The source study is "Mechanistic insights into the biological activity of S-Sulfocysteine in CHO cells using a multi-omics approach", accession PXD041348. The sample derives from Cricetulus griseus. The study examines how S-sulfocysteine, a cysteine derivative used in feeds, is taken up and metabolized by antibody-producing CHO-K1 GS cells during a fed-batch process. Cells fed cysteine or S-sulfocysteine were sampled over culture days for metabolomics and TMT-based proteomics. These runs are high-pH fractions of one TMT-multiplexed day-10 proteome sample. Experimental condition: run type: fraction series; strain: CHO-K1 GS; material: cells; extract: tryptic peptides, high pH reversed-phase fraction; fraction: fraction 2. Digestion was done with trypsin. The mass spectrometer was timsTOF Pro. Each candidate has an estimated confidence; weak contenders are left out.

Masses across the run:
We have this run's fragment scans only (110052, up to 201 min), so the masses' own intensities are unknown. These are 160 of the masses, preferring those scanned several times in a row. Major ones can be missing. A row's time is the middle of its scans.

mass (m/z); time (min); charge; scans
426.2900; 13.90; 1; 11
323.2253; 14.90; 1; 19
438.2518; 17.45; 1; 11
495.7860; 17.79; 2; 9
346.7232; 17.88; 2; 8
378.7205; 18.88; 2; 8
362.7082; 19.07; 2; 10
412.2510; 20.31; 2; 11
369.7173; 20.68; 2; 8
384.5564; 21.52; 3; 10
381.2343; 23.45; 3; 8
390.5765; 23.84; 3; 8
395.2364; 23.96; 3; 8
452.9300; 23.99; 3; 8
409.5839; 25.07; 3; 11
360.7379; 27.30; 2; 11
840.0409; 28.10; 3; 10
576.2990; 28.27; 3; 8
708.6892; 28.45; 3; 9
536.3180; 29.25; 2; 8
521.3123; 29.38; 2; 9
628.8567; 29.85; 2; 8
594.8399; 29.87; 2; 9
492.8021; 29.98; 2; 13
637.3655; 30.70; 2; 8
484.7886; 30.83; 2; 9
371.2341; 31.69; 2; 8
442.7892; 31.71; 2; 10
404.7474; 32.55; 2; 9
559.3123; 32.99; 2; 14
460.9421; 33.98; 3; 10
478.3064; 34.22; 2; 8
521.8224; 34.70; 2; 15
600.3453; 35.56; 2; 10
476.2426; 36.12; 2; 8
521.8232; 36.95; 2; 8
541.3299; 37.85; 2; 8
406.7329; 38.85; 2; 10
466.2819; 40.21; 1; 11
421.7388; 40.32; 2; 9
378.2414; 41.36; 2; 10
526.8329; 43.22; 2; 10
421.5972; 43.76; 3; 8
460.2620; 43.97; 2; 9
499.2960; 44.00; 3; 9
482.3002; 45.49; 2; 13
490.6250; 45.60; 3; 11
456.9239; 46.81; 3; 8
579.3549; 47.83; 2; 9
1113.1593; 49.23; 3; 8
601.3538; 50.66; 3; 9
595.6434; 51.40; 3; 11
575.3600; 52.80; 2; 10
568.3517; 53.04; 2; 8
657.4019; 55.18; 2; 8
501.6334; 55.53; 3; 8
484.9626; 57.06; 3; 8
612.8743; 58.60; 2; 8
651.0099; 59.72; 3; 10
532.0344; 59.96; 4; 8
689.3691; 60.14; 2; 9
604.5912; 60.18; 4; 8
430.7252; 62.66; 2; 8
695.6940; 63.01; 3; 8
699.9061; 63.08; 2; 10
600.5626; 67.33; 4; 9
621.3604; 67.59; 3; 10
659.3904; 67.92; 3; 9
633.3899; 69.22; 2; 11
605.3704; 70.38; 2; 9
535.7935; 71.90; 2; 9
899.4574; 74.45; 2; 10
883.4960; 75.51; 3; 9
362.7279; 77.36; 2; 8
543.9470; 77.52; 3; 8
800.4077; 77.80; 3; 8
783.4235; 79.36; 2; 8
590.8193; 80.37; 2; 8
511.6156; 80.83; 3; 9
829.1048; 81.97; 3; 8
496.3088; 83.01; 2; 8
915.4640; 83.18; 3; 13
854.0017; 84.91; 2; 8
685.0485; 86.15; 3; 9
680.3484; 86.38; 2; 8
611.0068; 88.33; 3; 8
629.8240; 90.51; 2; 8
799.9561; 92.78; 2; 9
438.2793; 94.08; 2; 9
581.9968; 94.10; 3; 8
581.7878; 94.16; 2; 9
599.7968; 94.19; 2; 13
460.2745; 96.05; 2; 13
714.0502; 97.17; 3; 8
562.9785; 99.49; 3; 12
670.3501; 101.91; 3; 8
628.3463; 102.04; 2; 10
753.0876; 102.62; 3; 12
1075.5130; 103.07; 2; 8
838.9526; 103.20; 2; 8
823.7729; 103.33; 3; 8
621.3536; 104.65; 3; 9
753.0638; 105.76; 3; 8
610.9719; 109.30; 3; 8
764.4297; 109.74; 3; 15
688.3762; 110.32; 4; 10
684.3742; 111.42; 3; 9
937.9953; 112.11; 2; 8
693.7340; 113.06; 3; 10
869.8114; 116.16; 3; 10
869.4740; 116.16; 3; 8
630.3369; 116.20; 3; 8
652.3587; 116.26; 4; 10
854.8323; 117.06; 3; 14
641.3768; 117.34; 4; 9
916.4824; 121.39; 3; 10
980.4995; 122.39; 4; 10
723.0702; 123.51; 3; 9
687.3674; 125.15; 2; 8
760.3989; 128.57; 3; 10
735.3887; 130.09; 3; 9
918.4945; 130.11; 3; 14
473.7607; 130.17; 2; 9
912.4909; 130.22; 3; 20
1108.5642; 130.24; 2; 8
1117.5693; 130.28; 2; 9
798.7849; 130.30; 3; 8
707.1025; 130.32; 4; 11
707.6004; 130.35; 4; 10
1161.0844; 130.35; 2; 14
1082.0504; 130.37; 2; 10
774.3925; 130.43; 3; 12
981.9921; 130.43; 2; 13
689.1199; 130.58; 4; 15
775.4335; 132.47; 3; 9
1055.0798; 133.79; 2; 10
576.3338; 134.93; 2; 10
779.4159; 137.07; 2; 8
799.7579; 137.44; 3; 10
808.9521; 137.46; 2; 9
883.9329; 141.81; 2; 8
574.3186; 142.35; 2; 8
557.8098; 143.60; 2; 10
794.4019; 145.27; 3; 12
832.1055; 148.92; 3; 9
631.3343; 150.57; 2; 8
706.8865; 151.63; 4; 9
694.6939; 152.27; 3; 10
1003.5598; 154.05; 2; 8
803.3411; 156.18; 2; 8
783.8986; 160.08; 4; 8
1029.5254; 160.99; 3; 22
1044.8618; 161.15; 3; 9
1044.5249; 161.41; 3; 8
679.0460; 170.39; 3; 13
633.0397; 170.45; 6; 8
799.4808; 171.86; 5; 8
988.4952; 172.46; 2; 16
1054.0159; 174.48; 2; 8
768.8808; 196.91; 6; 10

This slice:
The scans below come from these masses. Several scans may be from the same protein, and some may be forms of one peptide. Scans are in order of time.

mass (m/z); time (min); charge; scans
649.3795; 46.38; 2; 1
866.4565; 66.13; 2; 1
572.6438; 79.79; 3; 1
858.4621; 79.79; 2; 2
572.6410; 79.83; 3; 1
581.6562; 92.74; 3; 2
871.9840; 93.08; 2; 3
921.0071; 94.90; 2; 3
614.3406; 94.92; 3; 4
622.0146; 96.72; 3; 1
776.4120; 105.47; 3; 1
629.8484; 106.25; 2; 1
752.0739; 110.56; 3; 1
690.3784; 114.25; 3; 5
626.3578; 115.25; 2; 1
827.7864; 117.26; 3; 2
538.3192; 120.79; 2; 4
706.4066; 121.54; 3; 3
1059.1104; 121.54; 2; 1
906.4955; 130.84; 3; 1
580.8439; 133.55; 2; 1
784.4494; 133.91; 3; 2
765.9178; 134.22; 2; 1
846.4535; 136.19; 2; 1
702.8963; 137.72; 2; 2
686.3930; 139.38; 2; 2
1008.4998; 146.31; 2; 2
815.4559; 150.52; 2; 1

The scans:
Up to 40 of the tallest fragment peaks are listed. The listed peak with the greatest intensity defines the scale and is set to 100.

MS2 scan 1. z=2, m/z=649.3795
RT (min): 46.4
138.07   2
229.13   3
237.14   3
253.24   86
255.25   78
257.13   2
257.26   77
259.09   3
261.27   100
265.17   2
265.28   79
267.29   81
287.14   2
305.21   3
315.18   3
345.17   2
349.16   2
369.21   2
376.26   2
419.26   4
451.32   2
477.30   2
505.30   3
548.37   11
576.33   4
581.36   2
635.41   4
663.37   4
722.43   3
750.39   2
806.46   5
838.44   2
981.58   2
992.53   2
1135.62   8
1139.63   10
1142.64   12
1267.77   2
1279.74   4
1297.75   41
Fragment matches: y1 451.32, y2 548.37, y3 635.41, y4 722.43, b1 376.26, b2 505.30, b3 576.33, b4 663.37, b5 750.39, a2 477.30
Call: (+304.21)-AEASSPK(+304.21)
Confidence: 90%
From: Neuroblast differentiation-associated protein AHNAK isoform X20 (Ahnak, A0A9J7GVT0)

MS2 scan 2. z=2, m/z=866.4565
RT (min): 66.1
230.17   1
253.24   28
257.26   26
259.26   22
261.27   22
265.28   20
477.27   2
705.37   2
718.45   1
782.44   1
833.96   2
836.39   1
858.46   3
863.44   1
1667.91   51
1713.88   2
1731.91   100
Fragment matches: y4 782.44, b2 477.27, b4 705.37, b6 863.44, y4-64 718.45, precursor 1731.91
Call: (+304.21)-GDLDASSPSM(+15.99)K(+304.21)
Confidence: 90%
From: Neuroblast differentiation-associated protein AHNAK isoform X20 (Ahnak, A0A9J7GVT0)

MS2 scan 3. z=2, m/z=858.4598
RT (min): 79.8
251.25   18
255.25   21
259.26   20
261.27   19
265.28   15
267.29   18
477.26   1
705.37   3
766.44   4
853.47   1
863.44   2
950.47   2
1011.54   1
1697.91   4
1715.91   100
Compared with scan 2, the neutral mass is about 15.99 Da lighter. Recurring here: scan 2's b2, b4 and b6. Moved by the same mass: that scan's y4 to 766.44.
Fragment matches: y4 766.44, y5 853.47, y7 1011.54, b2 477.26, b4 705.37, b6 863.44, b7 950.47, precursor 1715.91
Call: (+304.21)-GDLDASSPSMK(+304.21)
Confidence: 90%
From: Neuroblast differentiation-associated protein AHNAK isoform X20 (Ahnak, A0A9J7GVT0)

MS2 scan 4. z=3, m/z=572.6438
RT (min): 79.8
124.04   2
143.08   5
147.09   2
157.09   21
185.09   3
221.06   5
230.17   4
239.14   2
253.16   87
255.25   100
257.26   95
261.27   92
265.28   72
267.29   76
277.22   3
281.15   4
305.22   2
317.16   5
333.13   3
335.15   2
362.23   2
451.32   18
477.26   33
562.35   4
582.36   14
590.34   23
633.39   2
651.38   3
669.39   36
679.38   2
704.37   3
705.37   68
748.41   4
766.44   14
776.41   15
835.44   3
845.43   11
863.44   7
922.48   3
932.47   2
Same neutral mass as scan 3, at another charge and at about the same time. The peaks in common include that scan's b2, b4, b6 and y4.
Fragment matches: y1 451.32, y2 582.36, y3 669.39, y4 766.44, b1 362.23, b2 477.26, b3 590.34, b4 705.37, b5 776.41, b6 863.44, y3-18 651.38, b6-18 845.43, a3 562.35, a5 748.41, a6 835.44
Call: (+304.21)-GDLDASSPSMK(+304.21)
Confidence: 99%
From: Neuroblast differentiation-associated protein AHNAK isoform X20 (Ahnak, A0A9J7GVT0)

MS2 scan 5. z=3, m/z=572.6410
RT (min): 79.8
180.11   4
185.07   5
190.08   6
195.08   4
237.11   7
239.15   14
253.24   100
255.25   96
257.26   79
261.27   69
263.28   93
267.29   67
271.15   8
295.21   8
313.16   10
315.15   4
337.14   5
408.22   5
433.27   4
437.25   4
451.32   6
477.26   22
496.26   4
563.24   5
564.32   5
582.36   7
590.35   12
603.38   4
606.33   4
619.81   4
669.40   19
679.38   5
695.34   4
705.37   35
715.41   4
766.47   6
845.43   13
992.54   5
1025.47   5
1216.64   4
The same precursor as scan 4 and at about the same time. Recurring here: scan 4's b2, b3, b4, y1, y2 and y3.
Fragment matches: y1 451.32, y2 582.36, y3 669.40, b2 477.26, b3 590.35, b4 705.37, b6-18 845.43
Call: (+304.21)-GDLDASSPSMK(+304.21)
Confidence: 99%
From: Neuroblast differentiation-associated protein AHNAK isoform X20 (Ahnak, A0A9J7GVT0)

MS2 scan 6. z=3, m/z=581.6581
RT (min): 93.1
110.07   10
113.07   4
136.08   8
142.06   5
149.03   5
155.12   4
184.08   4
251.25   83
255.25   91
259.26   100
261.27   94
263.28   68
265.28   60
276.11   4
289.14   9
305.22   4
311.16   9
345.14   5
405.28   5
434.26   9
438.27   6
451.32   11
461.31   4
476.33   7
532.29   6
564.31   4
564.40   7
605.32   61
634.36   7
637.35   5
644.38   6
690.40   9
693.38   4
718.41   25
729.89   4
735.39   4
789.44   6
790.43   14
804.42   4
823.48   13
Fragment matches: y1 451.32, y2 564.40, y5 823.48, b3 605.32, b4 718.41, b5 789.44, a1 405.28, intact tag 305.22
Call: (+304.21)-QGDLAMSGDIK(+304.21)
Confidence: 99%
From: Neuroblast differentiation-associated protein AHNAK isoform X20 (Ahnak, A0A9J7GVT0)

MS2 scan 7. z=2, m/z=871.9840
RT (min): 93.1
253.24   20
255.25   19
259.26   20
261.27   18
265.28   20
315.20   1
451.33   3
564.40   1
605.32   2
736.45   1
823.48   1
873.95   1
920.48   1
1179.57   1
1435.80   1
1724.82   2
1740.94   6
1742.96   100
The same neutral mass as scan 6, at another charge and at about the same time. Shared peaks include scan 6's b3, y2 and y5.
Fragment matches: y2 564.40, y4 736.45, y5 823.48, b3 605.32, b6 920.48, b9 1179.57, precursor 1742.96
Call: (+304.21)-QGDLAMSGDIK(+304.21)
Confidence: 90%
From: Neuroblast differentiation-associated protein AHNAK isoform X20 (Ahnak, A0A9J7GVT0)

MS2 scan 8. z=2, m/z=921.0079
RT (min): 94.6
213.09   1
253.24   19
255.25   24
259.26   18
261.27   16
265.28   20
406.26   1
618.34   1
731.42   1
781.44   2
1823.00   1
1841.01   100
Fragment matches: y5 781.44, b1 406.26, b3 618.34, b4 731.42, precursor 1841.01
Call: (+304.21)-TPDISIEGSDAK(+304.21)
Confidence: 90%
From: Neuroblast differentiation-associated protein AHNAK isoform X20 (Ahnak, A0A9J7GVT0)

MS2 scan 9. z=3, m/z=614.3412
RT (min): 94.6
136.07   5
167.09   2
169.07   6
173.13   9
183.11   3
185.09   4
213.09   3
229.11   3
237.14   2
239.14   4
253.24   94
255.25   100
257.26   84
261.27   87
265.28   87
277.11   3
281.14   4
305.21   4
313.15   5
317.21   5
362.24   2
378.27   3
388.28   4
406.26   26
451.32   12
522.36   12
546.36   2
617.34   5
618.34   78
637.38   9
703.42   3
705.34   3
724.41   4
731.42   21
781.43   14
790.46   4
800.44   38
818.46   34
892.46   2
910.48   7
The same neutral mass as scan 8, in a different charge state and at about the same time. Shared peaks include scan 8's b1, b3, b4 and y5.
Fragment matches: y1 451.32, y2 522.36, y3 637.38, y4 724.41, y5 781.43, y6 910.48, b1 406.26, b3 618.34, b4 731.42, b5 818.46, y6-18 892.46, b5-18 800.44, a5 790.46, intact tag 305.21
Call: (+304.21)-TPDISIEGSDAK(+304.21)
Confidence: 99%
From: Neuroblast differentiation-associated protein AHNAK isoform X20 (Ahnak, A0A9J7GVT0)

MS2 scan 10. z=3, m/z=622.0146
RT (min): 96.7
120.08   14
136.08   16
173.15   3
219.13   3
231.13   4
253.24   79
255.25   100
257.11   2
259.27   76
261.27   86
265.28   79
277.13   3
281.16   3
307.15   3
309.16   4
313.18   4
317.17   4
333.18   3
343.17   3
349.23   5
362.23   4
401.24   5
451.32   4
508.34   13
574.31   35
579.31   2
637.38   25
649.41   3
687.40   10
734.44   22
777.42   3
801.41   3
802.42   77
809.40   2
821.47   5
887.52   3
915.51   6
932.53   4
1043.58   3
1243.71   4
Fragment matches: y1 451.32, y2 508.34, y3 637.38, y4 734.44, y5 821.47, b1 362.23, b3 574.31, b4 687.40, b5 802.42, b6 915.51, b7 1043.58, a6 887.52
Call: (+304.21)-GPDIDLQSPEGK(+304.21)
Confidence: 99%
From: Neuroblast differentiation-associated protein AHNAK isoform X20 (Ahnak, A0A9J7GVT0)

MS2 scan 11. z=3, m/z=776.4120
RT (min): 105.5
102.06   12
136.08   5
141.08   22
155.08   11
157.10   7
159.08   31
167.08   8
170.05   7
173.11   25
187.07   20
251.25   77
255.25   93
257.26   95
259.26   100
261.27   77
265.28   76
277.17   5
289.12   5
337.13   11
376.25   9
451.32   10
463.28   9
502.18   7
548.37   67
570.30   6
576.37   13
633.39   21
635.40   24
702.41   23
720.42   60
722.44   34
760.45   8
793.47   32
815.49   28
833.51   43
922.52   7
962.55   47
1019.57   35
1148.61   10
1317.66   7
Relative to scan 1, the neutral mass is about 1029.47 Da heavier. The peaks in common include scan 1's b1, y1, y2, y3 and y4.
Fragment matches: y1 451.32, y2 548.37, y3 635.40, y4 722.44, y5 793.47, y6 922.52, b1 376.25, b2 463.28, b3 576.37, b4 633.39, b5 720.42, b6 833.51, b7 962.55, b8 1019.57, b9 1148.61, b5-18 702.41, b6-18 815.49, Imm-E 102.06
Call: (+304.21)-ASLGSLEGEADAEASSPK(+304.21)
Confidence: 99%
From: Neuroblast differentiation-associated protein AHNAK isoform X20 (Ahnak, A0A9J7GVT0)

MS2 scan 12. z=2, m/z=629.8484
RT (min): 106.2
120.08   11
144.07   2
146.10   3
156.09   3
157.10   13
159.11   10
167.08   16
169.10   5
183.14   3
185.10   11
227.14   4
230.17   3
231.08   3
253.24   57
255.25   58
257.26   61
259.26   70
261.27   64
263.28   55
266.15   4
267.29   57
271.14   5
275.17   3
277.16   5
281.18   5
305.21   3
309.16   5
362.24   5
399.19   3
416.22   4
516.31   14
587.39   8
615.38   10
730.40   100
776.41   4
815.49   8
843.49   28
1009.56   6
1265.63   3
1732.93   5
Fragment matches: y4 416.22, b1 362.24, b3 516.31, b4 615.38, b5 730.40, b6 843.49, y4-17 399.19, b8-18 1009.56, a4 587.39, a6 815.49, intact tag 305.21
Call: (+304.21)-GPGVDLPSVN
Confidence: 99%
From: Neuroblast differentiation-associated protein AHNAK isoform X20 (Ahnak, A0A9J7GVT0)

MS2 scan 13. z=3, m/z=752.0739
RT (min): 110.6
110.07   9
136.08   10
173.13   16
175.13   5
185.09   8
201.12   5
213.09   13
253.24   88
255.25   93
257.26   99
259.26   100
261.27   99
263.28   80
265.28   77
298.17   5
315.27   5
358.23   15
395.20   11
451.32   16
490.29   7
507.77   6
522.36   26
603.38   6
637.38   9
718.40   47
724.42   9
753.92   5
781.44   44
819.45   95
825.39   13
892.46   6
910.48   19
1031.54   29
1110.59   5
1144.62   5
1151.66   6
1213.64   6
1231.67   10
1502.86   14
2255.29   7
Relative to scan 9, this peptide measures about 413.20 Da heavier. Recurring here: scan 9's y1, y2, y3, y4, y5 and y6. Shifted by that mass: scan 9's b1 to 819.45 (b5 here), b3 to 1031.54 (b7 here), b4 to 1144.62 (b8 here).
Fragment matches: y1 451.32, y2 522.36, y3 637.38, y4 724.42, y5 781.44, y6 910.48, y8 1110.59, b2 490.29, b3 603.38, b4 718.40, b5 819.45, b7 1031.54, b8 1144.62, y6-18 892.46, b9-18 1213.64
Call: (+304.21)-ANLDTPDISIEGSDAK(+304.21)
Confidence: 99%
From: Neuroblast differentiation-associated protein AHNAK isoform X20 (Ahnak, A0A9J7GVT0)

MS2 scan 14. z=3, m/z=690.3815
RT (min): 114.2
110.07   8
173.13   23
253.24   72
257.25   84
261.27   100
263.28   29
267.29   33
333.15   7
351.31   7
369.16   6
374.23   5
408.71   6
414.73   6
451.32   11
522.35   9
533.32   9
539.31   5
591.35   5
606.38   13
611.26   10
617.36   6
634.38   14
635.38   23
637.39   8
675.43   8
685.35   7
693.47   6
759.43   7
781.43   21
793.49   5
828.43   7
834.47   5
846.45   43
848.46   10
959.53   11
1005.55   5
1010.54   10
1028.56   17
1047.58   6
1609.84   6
Against scan 13, this peptide measures about 185.08 Da lighter. Recurring here: that scan's y1, y2, y3 and y5. Shifted by that mass: scan 13's b4 to 533.32 (b2 here), b5 to 634.38 (b3 here), b7 to 846.45 (b5 here), b8 to 959.53 (b6 here).
Fragment matches: y1 451.32, y2 522.35, y3 637.39, y5 781.43, b2 533.32, b3 634.38, b5 846.45, b6 959.53, y7-18 1005.55, b5-18 828.43, b7-18 1028.56, a3 606.38
Call: (+304.21)-LDTPDISIEGSDAK(+304.21)
Confidence: 99%
From: Neuroblast differentiation-associated protein AHNAK isoform X20 (Ahnak, A0A9J7GVT0)

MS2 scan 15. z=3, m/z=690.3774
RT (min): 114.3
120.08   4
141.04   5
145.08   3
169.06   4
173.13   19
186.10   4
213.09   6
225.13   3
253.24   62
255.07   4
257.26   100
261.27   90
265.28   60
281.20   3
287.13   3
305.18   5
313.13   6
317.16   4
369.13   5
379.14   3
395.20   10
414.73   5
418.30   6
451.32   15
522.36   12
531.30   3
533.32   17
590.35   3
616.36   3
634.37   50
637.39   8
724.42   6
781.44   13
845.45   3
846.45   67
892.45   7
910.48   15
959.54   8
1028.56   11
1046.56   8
The same precursor as scan 14 and at about the same time. Recurring here: scan 14's b2, b3, b5, b6, y1, y2, y3 and y5.
Fragment matches: y1 451.32, y2 522.36, y3 637.39, y4 724.42, y5 781.44, y6 910.48, b1 418.30, b2 533.32, b3 634.37, b5 846.45, b6 959.54, b7 1046.56, y6-18 892.45, b3-18 616.36, b7-18 1028.56
Call: (+304.21)-LDTPDISIEGSDAK(+304.21)
Confidence: 99%
From: Neuroblast differentiation-associated protein AHNAK isoform X20 (Ahnak, A0A9J7GVT0)

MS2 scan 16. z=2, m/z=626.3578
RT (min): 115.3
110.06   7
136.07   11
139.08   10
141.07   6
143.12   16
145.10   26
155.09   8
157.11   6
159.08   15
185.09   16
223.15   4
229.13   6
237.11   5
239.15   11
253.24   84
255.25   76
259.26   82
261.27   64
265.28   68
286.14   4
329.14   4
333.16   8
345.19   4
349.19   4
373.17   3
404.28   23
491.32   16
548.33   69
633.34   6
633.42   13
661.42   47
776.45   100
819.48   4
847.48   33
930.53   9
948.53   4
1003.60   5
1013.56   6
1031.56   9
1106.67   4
Fragment matches: b1 404.28, b2 491.32, b3 548.33, b4 661.42, b5 776.45, b6 847.48, b7 948.53, b8-18 1031.56, a4 633.42, a6 819.48, int. GID 286.14, int. SGID 373.17
Call: (+304.21)-VSGIDATTAL
Confidence: 99%
From: Neuroblast differentiation-associated protein AHNAK isoform X20 (Ahnak, A0A9J7GVT0)

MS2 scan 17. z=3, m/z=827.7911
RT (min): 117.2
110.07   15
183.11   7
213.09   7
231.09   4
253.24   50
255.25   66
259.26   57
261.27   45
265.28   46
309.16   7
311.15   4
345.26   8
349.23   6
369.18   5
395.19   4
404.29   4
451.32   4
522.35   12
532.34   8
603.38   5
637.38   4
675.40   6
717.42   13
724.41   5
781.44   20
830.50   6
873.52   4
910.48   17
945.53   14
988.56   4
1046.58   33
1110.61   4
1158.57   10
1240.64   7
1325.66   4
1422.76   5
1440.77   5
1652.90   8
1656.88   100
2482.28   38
Against scan 13, this peptide measures about 227.15 Da heavier. The peaks in common include scan 13's y1, y2, y3, y4, y5, y6 and y8.
Fragment matches: y1 451.32, y2 522.35, y3 637.38, y4 724.41, y5 781.44, y6 910.48, y8 1110.61, b1 404.29, b2 532.34, b3 603.38, b4 717.42, b5 830.50, b6 945.53, b7 1046.58, b9-18 1240.64, b11-18 1440.77
Call: (+304.21)-VQANLDTPDISIEGSDAK(+304.21)
Confidence: 90%
From: Neuroblast differentiation-associated protein AHNAK isoform X20 (Ahnak, A0A9J7GVT0)

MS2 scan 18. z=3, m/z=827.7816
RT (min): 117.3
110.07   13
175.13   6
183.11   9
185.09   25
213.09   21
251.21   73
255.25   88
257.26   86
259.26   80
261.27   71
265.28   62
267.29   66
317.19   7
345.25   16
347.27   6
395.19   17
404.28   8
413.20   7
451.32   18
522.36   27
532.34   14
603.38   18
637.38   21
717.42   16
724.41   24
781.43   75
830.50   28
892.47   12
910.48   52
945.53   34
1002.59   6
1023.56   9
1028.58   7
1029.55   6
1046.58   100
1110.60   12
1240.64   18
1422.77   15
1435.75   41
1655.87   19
Same precursor as scan 17 and at about the same time. Shared peaks include that scan's b7, y1, y2, y3, y4, y5, y6 and y8.
Fragment matches: y1 451.32, y2 522.36, y3 637.38, y4 724.41, y5 781.43, y6 910.48, y7 1023.56, y8 1110.60, y11 1435.75, b1 404.28, b2 532.34, b3 603.38, b4 717.42, b5 830.50, b6 945.53, b7 1046.58, y6-18 892.47, b7-18 1028.58, b7-17 1029.55, b9-18 1240.64, int. PD-28 185.09, int. PD 213.09, int. PDIS 413.20
Call: (+304.21)-VQANLDTPDISIEGSDAK(+304.21)
Confidence: 99%
From: Neuroblast differentiation-associated protein AHNAK isoform X20 (Ahnak, A0A9J7GVT0)

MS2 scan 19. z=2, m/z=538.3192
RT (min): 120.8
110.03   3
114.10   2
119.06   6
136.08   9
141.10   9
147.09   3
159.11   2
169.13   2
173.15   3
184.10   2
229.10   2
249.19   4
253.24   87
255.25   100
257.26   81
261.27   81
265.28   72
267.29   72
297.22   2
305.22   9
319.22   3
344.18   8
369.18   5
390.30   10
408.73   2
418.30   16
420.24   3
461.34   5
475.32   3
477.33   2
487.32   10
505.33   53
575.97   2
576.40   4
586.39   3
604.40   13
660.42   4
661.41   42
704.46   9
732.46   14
Fragment matches: y3 344.18, b1 418.30, b2 505.33, b3 604.40, b4 661.41, b5 732.46, b2-18 487.32, b3-18 586.39, a1 390.30, a2 477.33, a3 576.40, intact tag 305.22
Call: (+304.21)-ISVGAPDL
Confidence: 98%
From: Neuroblast differentiation-associated protein AHNAK isoform X20 (Ahnak, A0A9J7GVT0)

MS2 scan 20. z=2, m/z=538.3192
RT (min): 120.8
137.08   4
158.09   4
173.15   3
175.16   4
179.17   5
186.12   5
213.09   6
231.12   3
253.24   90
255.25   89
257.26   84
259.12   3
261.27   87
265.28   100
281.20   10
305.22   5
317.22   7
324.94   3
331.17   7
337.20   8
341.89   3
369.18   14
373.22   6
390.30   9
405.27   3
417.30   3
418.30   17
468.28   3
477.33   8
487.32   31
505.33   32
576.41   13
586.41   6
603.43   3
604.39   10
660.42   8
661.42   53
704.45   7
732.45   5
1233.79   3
Same precursor as scan 19 and at about the same time. The peaks in common include that scan's b1, b2, b3, b4 and b5.
Fragment matches: b1 418.30, b2 505.33, b3 604.39, b4 661.42, b5 732.45, b2-18 487.32, a1 390.30, a2 477.33, a3 576.41, a5 704.45
Call: (+304.21)-ISVGAPDL
Confidence: 95%
From: Neuroblast differentiation-associated protein AHNAK isoform X20 (Ahnak, A0A9J7GVT0)

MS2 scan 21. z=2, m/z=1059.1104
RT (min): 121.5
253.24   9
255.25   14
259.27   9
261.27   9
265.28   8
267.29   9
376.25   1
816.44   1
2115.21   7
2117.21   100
Fragment matches: b1 376.25, b5 816.44, precursor 2117.21
Call: (+304.21)-APEVDIGGAGPDVALK(+304.21)
Confidence: 60%
From: Neuroblast differentiation-associated protein AHNAK isoform X20 (Ahnak, A0A9J7GVT0), if the peptide is right

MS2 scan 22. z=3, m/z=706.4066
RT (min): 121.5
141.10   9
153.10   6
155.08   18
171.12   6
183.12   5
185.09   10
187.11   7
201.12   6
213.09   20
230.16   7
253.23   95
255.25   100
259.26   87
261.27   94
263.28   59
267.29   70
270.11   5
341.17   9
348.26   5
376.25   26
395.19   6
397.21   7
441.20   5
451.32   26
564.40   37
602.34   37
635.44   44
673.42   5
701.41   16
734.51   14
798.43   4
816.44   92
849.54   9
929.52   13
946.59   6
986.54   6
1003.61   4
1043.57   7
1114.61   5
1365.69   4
Fragment matches: y1 451.32, y2 564.40, y3 635.44, y4 734.51, y5 849.54, y6 946.59, y7 1003.61, b1 376.25, b3 602.34, b4 701.41, b5 816.44, b6 929.52, b7 986.54, b8 1043.57, b9 1114.61, b5-18 798.43, b12-18 1365.69, a1 348.26, a4 673.42, int. GPD 270.11, int. PEVD 441.20
Call: (+304.21)-APEVDIGGAGPDVALK(+304.21)
Confidence: 99%
From: Neuroblast differentiation-associated protein AHNAK isoform X20 (Ahnak, A0A9J7GVT0)

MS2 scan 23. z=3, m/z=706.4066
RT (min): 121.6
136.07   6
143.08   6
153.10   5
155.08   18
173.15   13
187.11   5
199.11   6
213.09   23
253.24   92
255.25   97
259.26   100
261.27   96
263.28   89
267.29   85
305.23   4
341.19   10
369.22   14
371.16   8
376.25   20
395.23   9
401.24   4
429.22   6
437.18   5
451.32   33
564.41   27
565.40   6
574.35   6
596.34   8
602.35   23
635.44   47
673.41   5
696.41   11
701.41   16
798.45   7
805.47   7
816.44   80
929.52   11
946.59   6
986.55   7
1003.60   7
Same precursor as scan 22 and at about the same time. The peaks in common include that scan's b5, b6, b7, y1, y2, y3, y6 and y7.
Fragment matches: y1 451.32, y2 564.41, y3 635.44, y6 946.59, y7 1003.60, b1 376.25, b3 602.35, b4 701.41, b5 816.44, b6 929.52, b7 986.55, a3 574.35
Call: (+304.21)-APEVDIGGAGPDVALK(+304.21)
Confidence: 99%
From: Neuroblast differentiation-associated protein AHNAK isoform X20 (Ahnak, A0A9J7GVT0)

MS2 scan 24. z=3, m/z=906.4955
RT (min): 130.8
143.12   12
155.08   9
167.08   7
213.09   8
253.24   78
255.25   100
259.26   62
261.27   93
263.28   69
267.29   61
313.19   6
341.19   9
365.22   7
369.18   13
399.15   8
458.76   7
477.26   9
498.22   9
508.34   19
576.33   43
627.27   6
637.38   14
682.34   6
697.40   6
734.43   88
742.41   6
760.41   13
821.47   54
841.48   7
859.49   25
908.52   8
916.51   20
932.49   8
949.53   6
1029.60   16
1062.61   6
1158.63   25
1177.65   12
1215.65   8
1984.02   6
Compared with scan 10, the neutral mass is about 853.44 Da heavier. The peaks in common include that scan's y2, y3, y4 and y5.
Fragment matches: y2 508.34, y3 637.38, y4 734.43, y5 821.47, y6 949.53, y7 1062.61, y8 1177.65, b2 477.26, b3 576.33, b5 760.41, b6 859.49, b7 916.51, b8 1029.60, b9 1158.63, b10 1215.65, b17 1984.02, y6-17 932.49, b5-18 742.41, b6-18 841.48, int. EGPD 399.15, int. PDIDLQ 682.34
Call: (+304.21)-GDVPSVGLEGPDIDLQSPEGK(+304.21)
Confidence: 90%
From: Neuroblast differentiation-associated protein AHNAK isoform X20 (Ahnak, A0A9J7GVT0)

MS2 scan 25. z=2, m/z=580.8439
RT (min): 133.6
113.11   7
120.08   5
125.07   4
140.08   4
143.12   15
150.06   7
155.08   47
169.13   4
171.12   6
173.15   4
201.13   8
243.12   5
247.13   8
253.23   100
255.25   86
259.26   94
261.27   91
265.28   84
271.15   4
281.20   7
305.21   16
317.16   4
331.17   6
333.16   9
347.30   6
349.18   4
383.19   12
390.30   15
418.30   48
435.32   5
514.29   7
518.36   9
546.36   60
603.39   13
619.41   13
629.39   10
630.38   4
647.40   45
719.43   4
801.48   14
Fragment matches: y2 247.13, y5 514.29, b1 418.30, b2 546.36, b3 647.40, b5 801.48, b3-18 629.39, b3-17 630.38, a1 390.30, a2 518.36, a3 619.41, int. PGLD 383.19, intact tag 305.21
Call: (+304.21)-LQTPGLDL
Confidence: 98%
From: Neuroblast differentiation-associated protein AHNAK isoform X20 (Ahnak, A0A9J7GVT0)

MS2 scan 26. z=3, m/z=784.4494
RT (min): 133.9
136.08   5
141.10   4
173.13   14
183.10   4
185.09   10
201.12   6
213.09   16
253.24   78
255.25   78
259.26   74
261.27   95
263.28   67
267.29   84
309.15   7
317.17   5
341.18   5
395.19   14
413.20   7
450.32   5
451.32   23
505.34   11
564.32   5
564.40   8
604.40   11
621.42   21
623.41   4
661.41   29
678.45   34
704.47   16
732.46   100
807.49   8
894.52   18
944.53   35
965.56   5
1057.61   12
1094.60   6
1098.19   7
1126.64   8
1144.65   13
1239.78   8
Compared with scan 19, this peptide measures about 1275.70 Da heavier. The peaks in common include scan 19's b3, b4 and b5.
Fragment matches: y1 451.32, y2 564.40, y3 621.42, y4 678.45, y5 807.49, y6 894.52, y7 965.56, y8 1094.60, b3 604.40, b4 661.41, b5 732.46, b7 944.53, b8 1057.61, b9 1144.65, b9-18 1126.64, a5 704.47, int. PDLS 413.20
Call: (+304.21)-ISVGAPDLSLEASEGGIK(+304.21)
Confidence: 99%
From: Neuroblast differentiation-associated protein AHNAK isoform X20 (Ahnak, A0A9J7GVT0)

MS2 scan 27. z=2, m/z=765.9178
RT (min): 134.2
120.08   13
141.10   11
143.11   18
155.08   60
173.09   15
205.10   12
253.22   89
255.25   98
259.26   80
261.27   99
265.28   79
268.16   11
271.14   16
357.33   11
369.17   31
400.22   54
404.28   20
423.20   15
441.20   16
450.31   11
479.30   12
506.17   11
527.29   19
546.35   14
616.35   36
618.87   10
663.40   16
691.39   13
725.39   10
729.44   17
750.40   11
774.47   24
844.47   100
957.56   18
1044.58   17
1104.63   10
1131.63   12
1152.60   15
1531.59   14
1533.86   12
Fragment matches: y4 400.22, b1 404.28, b3 616.35, b4 729.44, b5 844.47, b6 957.56, b7 1044.58, b8 1131.63, int. PDLD 441.20
Call: (+304.21)-VPDLDISSPGIN
Confidence: 99%
From: Neuroblast differentiation-associated protein AHNAK isoform X20 (Ahnak, A0A9J7GVT0)

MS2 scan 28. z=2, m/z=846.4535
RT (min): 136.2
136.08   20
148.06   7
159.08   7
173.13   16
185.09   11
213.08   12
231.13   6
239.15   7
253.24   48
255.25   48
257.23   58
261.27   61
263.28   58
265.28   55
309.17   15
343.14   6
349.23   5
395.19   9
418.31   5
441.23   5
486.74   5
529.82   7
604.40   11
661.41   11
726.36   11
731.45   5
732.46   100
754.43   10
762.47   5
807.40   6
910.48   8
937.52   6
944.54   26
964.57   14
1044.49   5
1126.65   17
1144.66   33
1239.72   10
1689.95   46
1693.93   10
Relative to scan 19, this peptide measures about 616.27 Da heavier. Shared peaks include scan 19's b3, b4 and b5.
Fragment matches: y1 148.06, b3 604.40, b4 661.41, b5 732.46, b7 944.54, b9 1144.66, b9-18 1126.65, b10-18 1239.72
Call: (+304.21)-ISVGAPDLSLEASE
Confidence: 85%
From: Neuroblast differentiation-associated protein AHNAK isoform X20 (Ahnak, A0A9J7GVT0)

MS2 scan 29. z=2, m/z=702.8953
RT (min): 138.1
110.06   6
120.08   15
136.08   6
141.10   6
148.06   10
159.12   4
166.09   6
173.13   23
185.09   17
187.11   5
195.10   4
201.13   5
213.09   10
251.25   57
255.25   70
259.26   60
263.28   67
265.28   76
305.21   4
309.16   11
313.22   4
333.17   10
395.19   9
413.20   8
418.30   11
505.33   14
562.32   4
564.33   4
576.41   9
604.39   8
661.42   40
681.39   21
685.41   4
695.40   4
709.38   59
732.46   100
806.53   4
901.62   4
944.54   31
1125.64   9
Relative to scan 28, this peptide measures about 287.12 Da lighter. The peaks in common include that scan's b3, b4, b5, b7 and y1.
Fragment matches: y1 148.06, b1 418.30, b2 505.33, b3 604.39, b4 661.42, b5 732.46, b7 944.54, a3 576.41, int. PDLS 413.20, intact tag 305.21
Call: (+304.21)-ISVGAPDLSLE
Confidence: 99%
From: Neuroblast differentiation-associated protein AHNAK isoform X20 (Ahnak, A0A9J7GVT0)

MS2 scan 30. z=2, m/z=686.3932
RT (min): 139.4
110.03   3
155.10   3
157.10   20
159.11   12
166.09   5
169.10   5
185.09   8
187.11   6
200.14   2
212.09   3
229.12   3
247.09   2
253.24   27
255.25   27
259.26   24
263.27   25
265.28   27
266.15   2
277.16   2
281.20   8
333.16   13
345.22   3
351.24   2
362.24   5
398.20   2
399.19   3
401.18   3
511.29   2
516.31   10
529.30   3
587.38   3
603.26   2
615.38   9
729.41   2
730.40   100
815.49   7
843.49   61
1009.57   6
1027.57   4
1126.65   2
Compared with scan 12, the neutral mass is about 113.09 Da heavier. Shared peaks include that scan's b1, b3, b4, b5 and b6. Shifted by that mass: scan 12's y4 to 529.30 (y5 here).
Fragment matches: y3 345.22, y5 529.30, b1 362.24, b3 516.31, b4 615.38, b5 730.40, b6 843.49, b8 1027.57, b9 1126.65, y2-17 229.12, y5-18 511.29, b8-18 1009.57, a4 587.38, a6 815.49, int. GV 157.10, int. SV-28 159.11, int. PS 185.09, int. SV 187.11, int. PSVN 398.20
Call: (+304.21)-GPGVDLPSVNL
Confidence: 99%
From: Neuroblast differentiation-associated protein AHNAK isoform X20 (Ahnak, A0A9J7GVT0)

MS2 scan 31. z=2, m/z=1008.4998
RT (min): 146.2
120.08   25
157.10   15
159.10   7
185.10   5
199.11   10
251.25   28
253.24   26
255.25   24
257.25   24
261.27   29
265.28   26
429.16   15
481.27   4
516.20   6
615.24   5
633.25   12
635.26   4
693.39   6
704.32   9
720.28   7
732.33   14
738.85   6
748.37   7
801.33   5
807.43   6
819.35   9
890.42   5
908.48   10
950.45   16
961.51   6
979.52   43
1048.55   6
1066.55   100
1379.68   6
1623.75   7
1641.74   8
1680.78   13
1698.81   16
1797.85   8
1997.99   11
Fragment matches: y9 950.45, b4 693.39, b5 807.43, b6 908.48, b7 979.52, b8 1066.55, b11 1379.68, b14 1698.81, b15 1797.85, b7-18 961.51, b8-18 1048.55, b13-18 1623.75, b14-18 1680.78, int. GV 157.10, int. PESD 429.16, int. PESDFG 633.25, Imm-F 120.08
Call: (+304.21)-GPSFNTASPESDFGVSL
Confidence: 99%
From: Neuroblast differentiation-associated protein AHNAK isoform X20 (Ahnak, A0A9J7GVT0)

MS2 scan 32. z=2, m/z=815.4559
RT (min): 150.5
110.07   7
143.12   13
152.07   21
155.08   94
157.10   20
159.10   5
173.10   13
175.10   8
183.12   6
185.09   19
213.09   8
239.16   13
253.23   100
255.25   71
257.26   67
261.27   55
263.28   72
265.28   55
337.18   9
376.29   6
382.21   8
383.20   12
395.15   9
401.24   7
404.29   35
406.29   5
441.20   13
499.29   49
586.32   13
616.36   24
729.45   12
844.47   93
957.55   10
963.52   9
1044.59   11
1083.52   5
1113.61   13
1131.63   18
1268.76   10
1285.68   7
Against scan 27, the neutral mass is about 99.08 Da heavier. Shared peaks include scan 27's b1, b3, b4, b5, b6, b7 and b8. Moved by the same mass: that scan's y4 to 499.29 (y5 here).
Fragment matches: y5 499.29, y6 586.32, b1 404.29, b3 616.36, b4 729.45, b5 844.47, b6 957.55, b7 1044.59, b8 1131.63, b10 1285.68, b8-18 1113.61, a1 376.29, int. PGIN 382.21
Call: (+304.21)-VPDLDISSPGINV
Confidence: 99%
From: Neuroblast differentiation-associated protein AHNAK isoform X20 (Ahnak, A0A9J7GVT0)

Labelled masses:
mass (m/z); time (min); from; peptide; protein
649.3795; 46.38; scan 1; (+304.21)-AEASSPK(+304.21); Ahnak
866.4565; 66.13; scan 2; (+304.21)-GDLDASSPSM(+15.99)K(+304.21); Ahnak
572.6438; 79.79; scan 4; (+304.21)-GDLDASSPSMK(+304.21); Ahnak
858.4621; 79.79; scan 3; (+304.21)-GDLDASSPSMK(+304.21); Ahnak
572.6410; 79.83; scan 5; (+304.21)-GDLDASSPSMK(+304.21); Ahnak
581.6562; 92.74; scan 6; (+304.21)-QGDLAMSGDIK(+304.21); Ahnak
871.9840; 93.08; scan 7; (+304.21)-QGDLAMSGDIK(+304.21); Ahnak
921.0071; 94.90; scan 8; (+304.21)-TPDISIEGSDAK(+304.21); Ahnak
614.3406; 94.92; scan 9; (+304.21)-TPDISIEGSDAK(+304.21); Ahnak
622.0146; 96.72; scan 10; (+304.21)-GPDIDLQSPEGK(+304.21); Ahnak
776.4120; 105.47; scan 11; (+304.21)-ASLGSLEGEADAEASSPK(+304.21); Ahnak
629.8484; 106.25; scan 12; (+304.21)-GPGVDLPSVN; Ahnak
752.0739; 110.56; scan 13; (+304.21)-ANLDTPDISIEGSDAK(+304.21); Ahnak
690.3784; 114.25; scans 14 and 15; (+304.21)-LDTPDISIEGSDAK(+304.21); Ahnak
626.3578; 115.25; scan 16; (+304.21)-VSGIDATTAL; Ahnak
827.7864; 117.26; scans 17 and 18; (+304.21)-VQANLDTPDISIEGSDAK(+304.21); Ahnak
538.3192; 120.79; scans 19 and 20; (+304.21)-ISVGAPDL; Ahnak
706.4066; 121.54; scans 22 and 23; (+304.21)-APEVDIGGAGPDVALK(+304.21); Ahnak
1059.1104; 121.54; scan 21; (+304.21)-APEVDIGGAGPDVALK(+304.21) (uncertain); Ahnak, if the peptide is right
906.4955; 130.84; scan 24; (+304.21)-GDVPSVGLEGPDIDLQSPEGK(+304.21); Ahnak
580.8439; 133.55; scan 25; (+304.21)-LQTPGLDL; Ahnak
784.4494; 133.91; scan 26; (+304.21)-ISVGAPDLSLEASEGGIK(+304.21); Ahnak
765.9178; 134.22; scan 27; (+304.21)-VPDLDISSPGIN; Ahnak
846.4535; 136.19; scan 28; (+304.21)-ISVGAPDLSLEASE; Ahnak
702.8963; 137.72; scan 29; (+304.21)-ISVGAPDLSLE; Ahnak
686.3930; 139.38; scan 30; (+304.21)-GPGVDLPSVNL; Ahnak
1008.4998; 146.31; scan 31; (+304.21)-GPSFNTASPESDFGVSL; Ahnak
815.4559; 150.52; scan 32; (+304.21)-VPDLDISSPGINV; Ahnak

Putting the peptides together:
- Scans 1, 2, 3, 4, 5, 6, 7, 8, 9, 10, 11, 12, 13, 14, 15, 16, 17, 18, 19, 20, 22, 23, 24, 25, 26, 27, 28, 29, 30, 31 and 32: 22 peptides of Neuroblast differentiation-associated protein AHNAK isoform X20 (Ahnak, A0A9J7GVT0). These scans cover residues 4737-4752, 4799-4811, 4844-4861, 4890-4910, 4962-4972, 4993-5011, 5027-5036, 5051-5061, 5065-5082, 5214-5230 and 5416-5433 of its 5551 residues. Scan 21 may belong here too.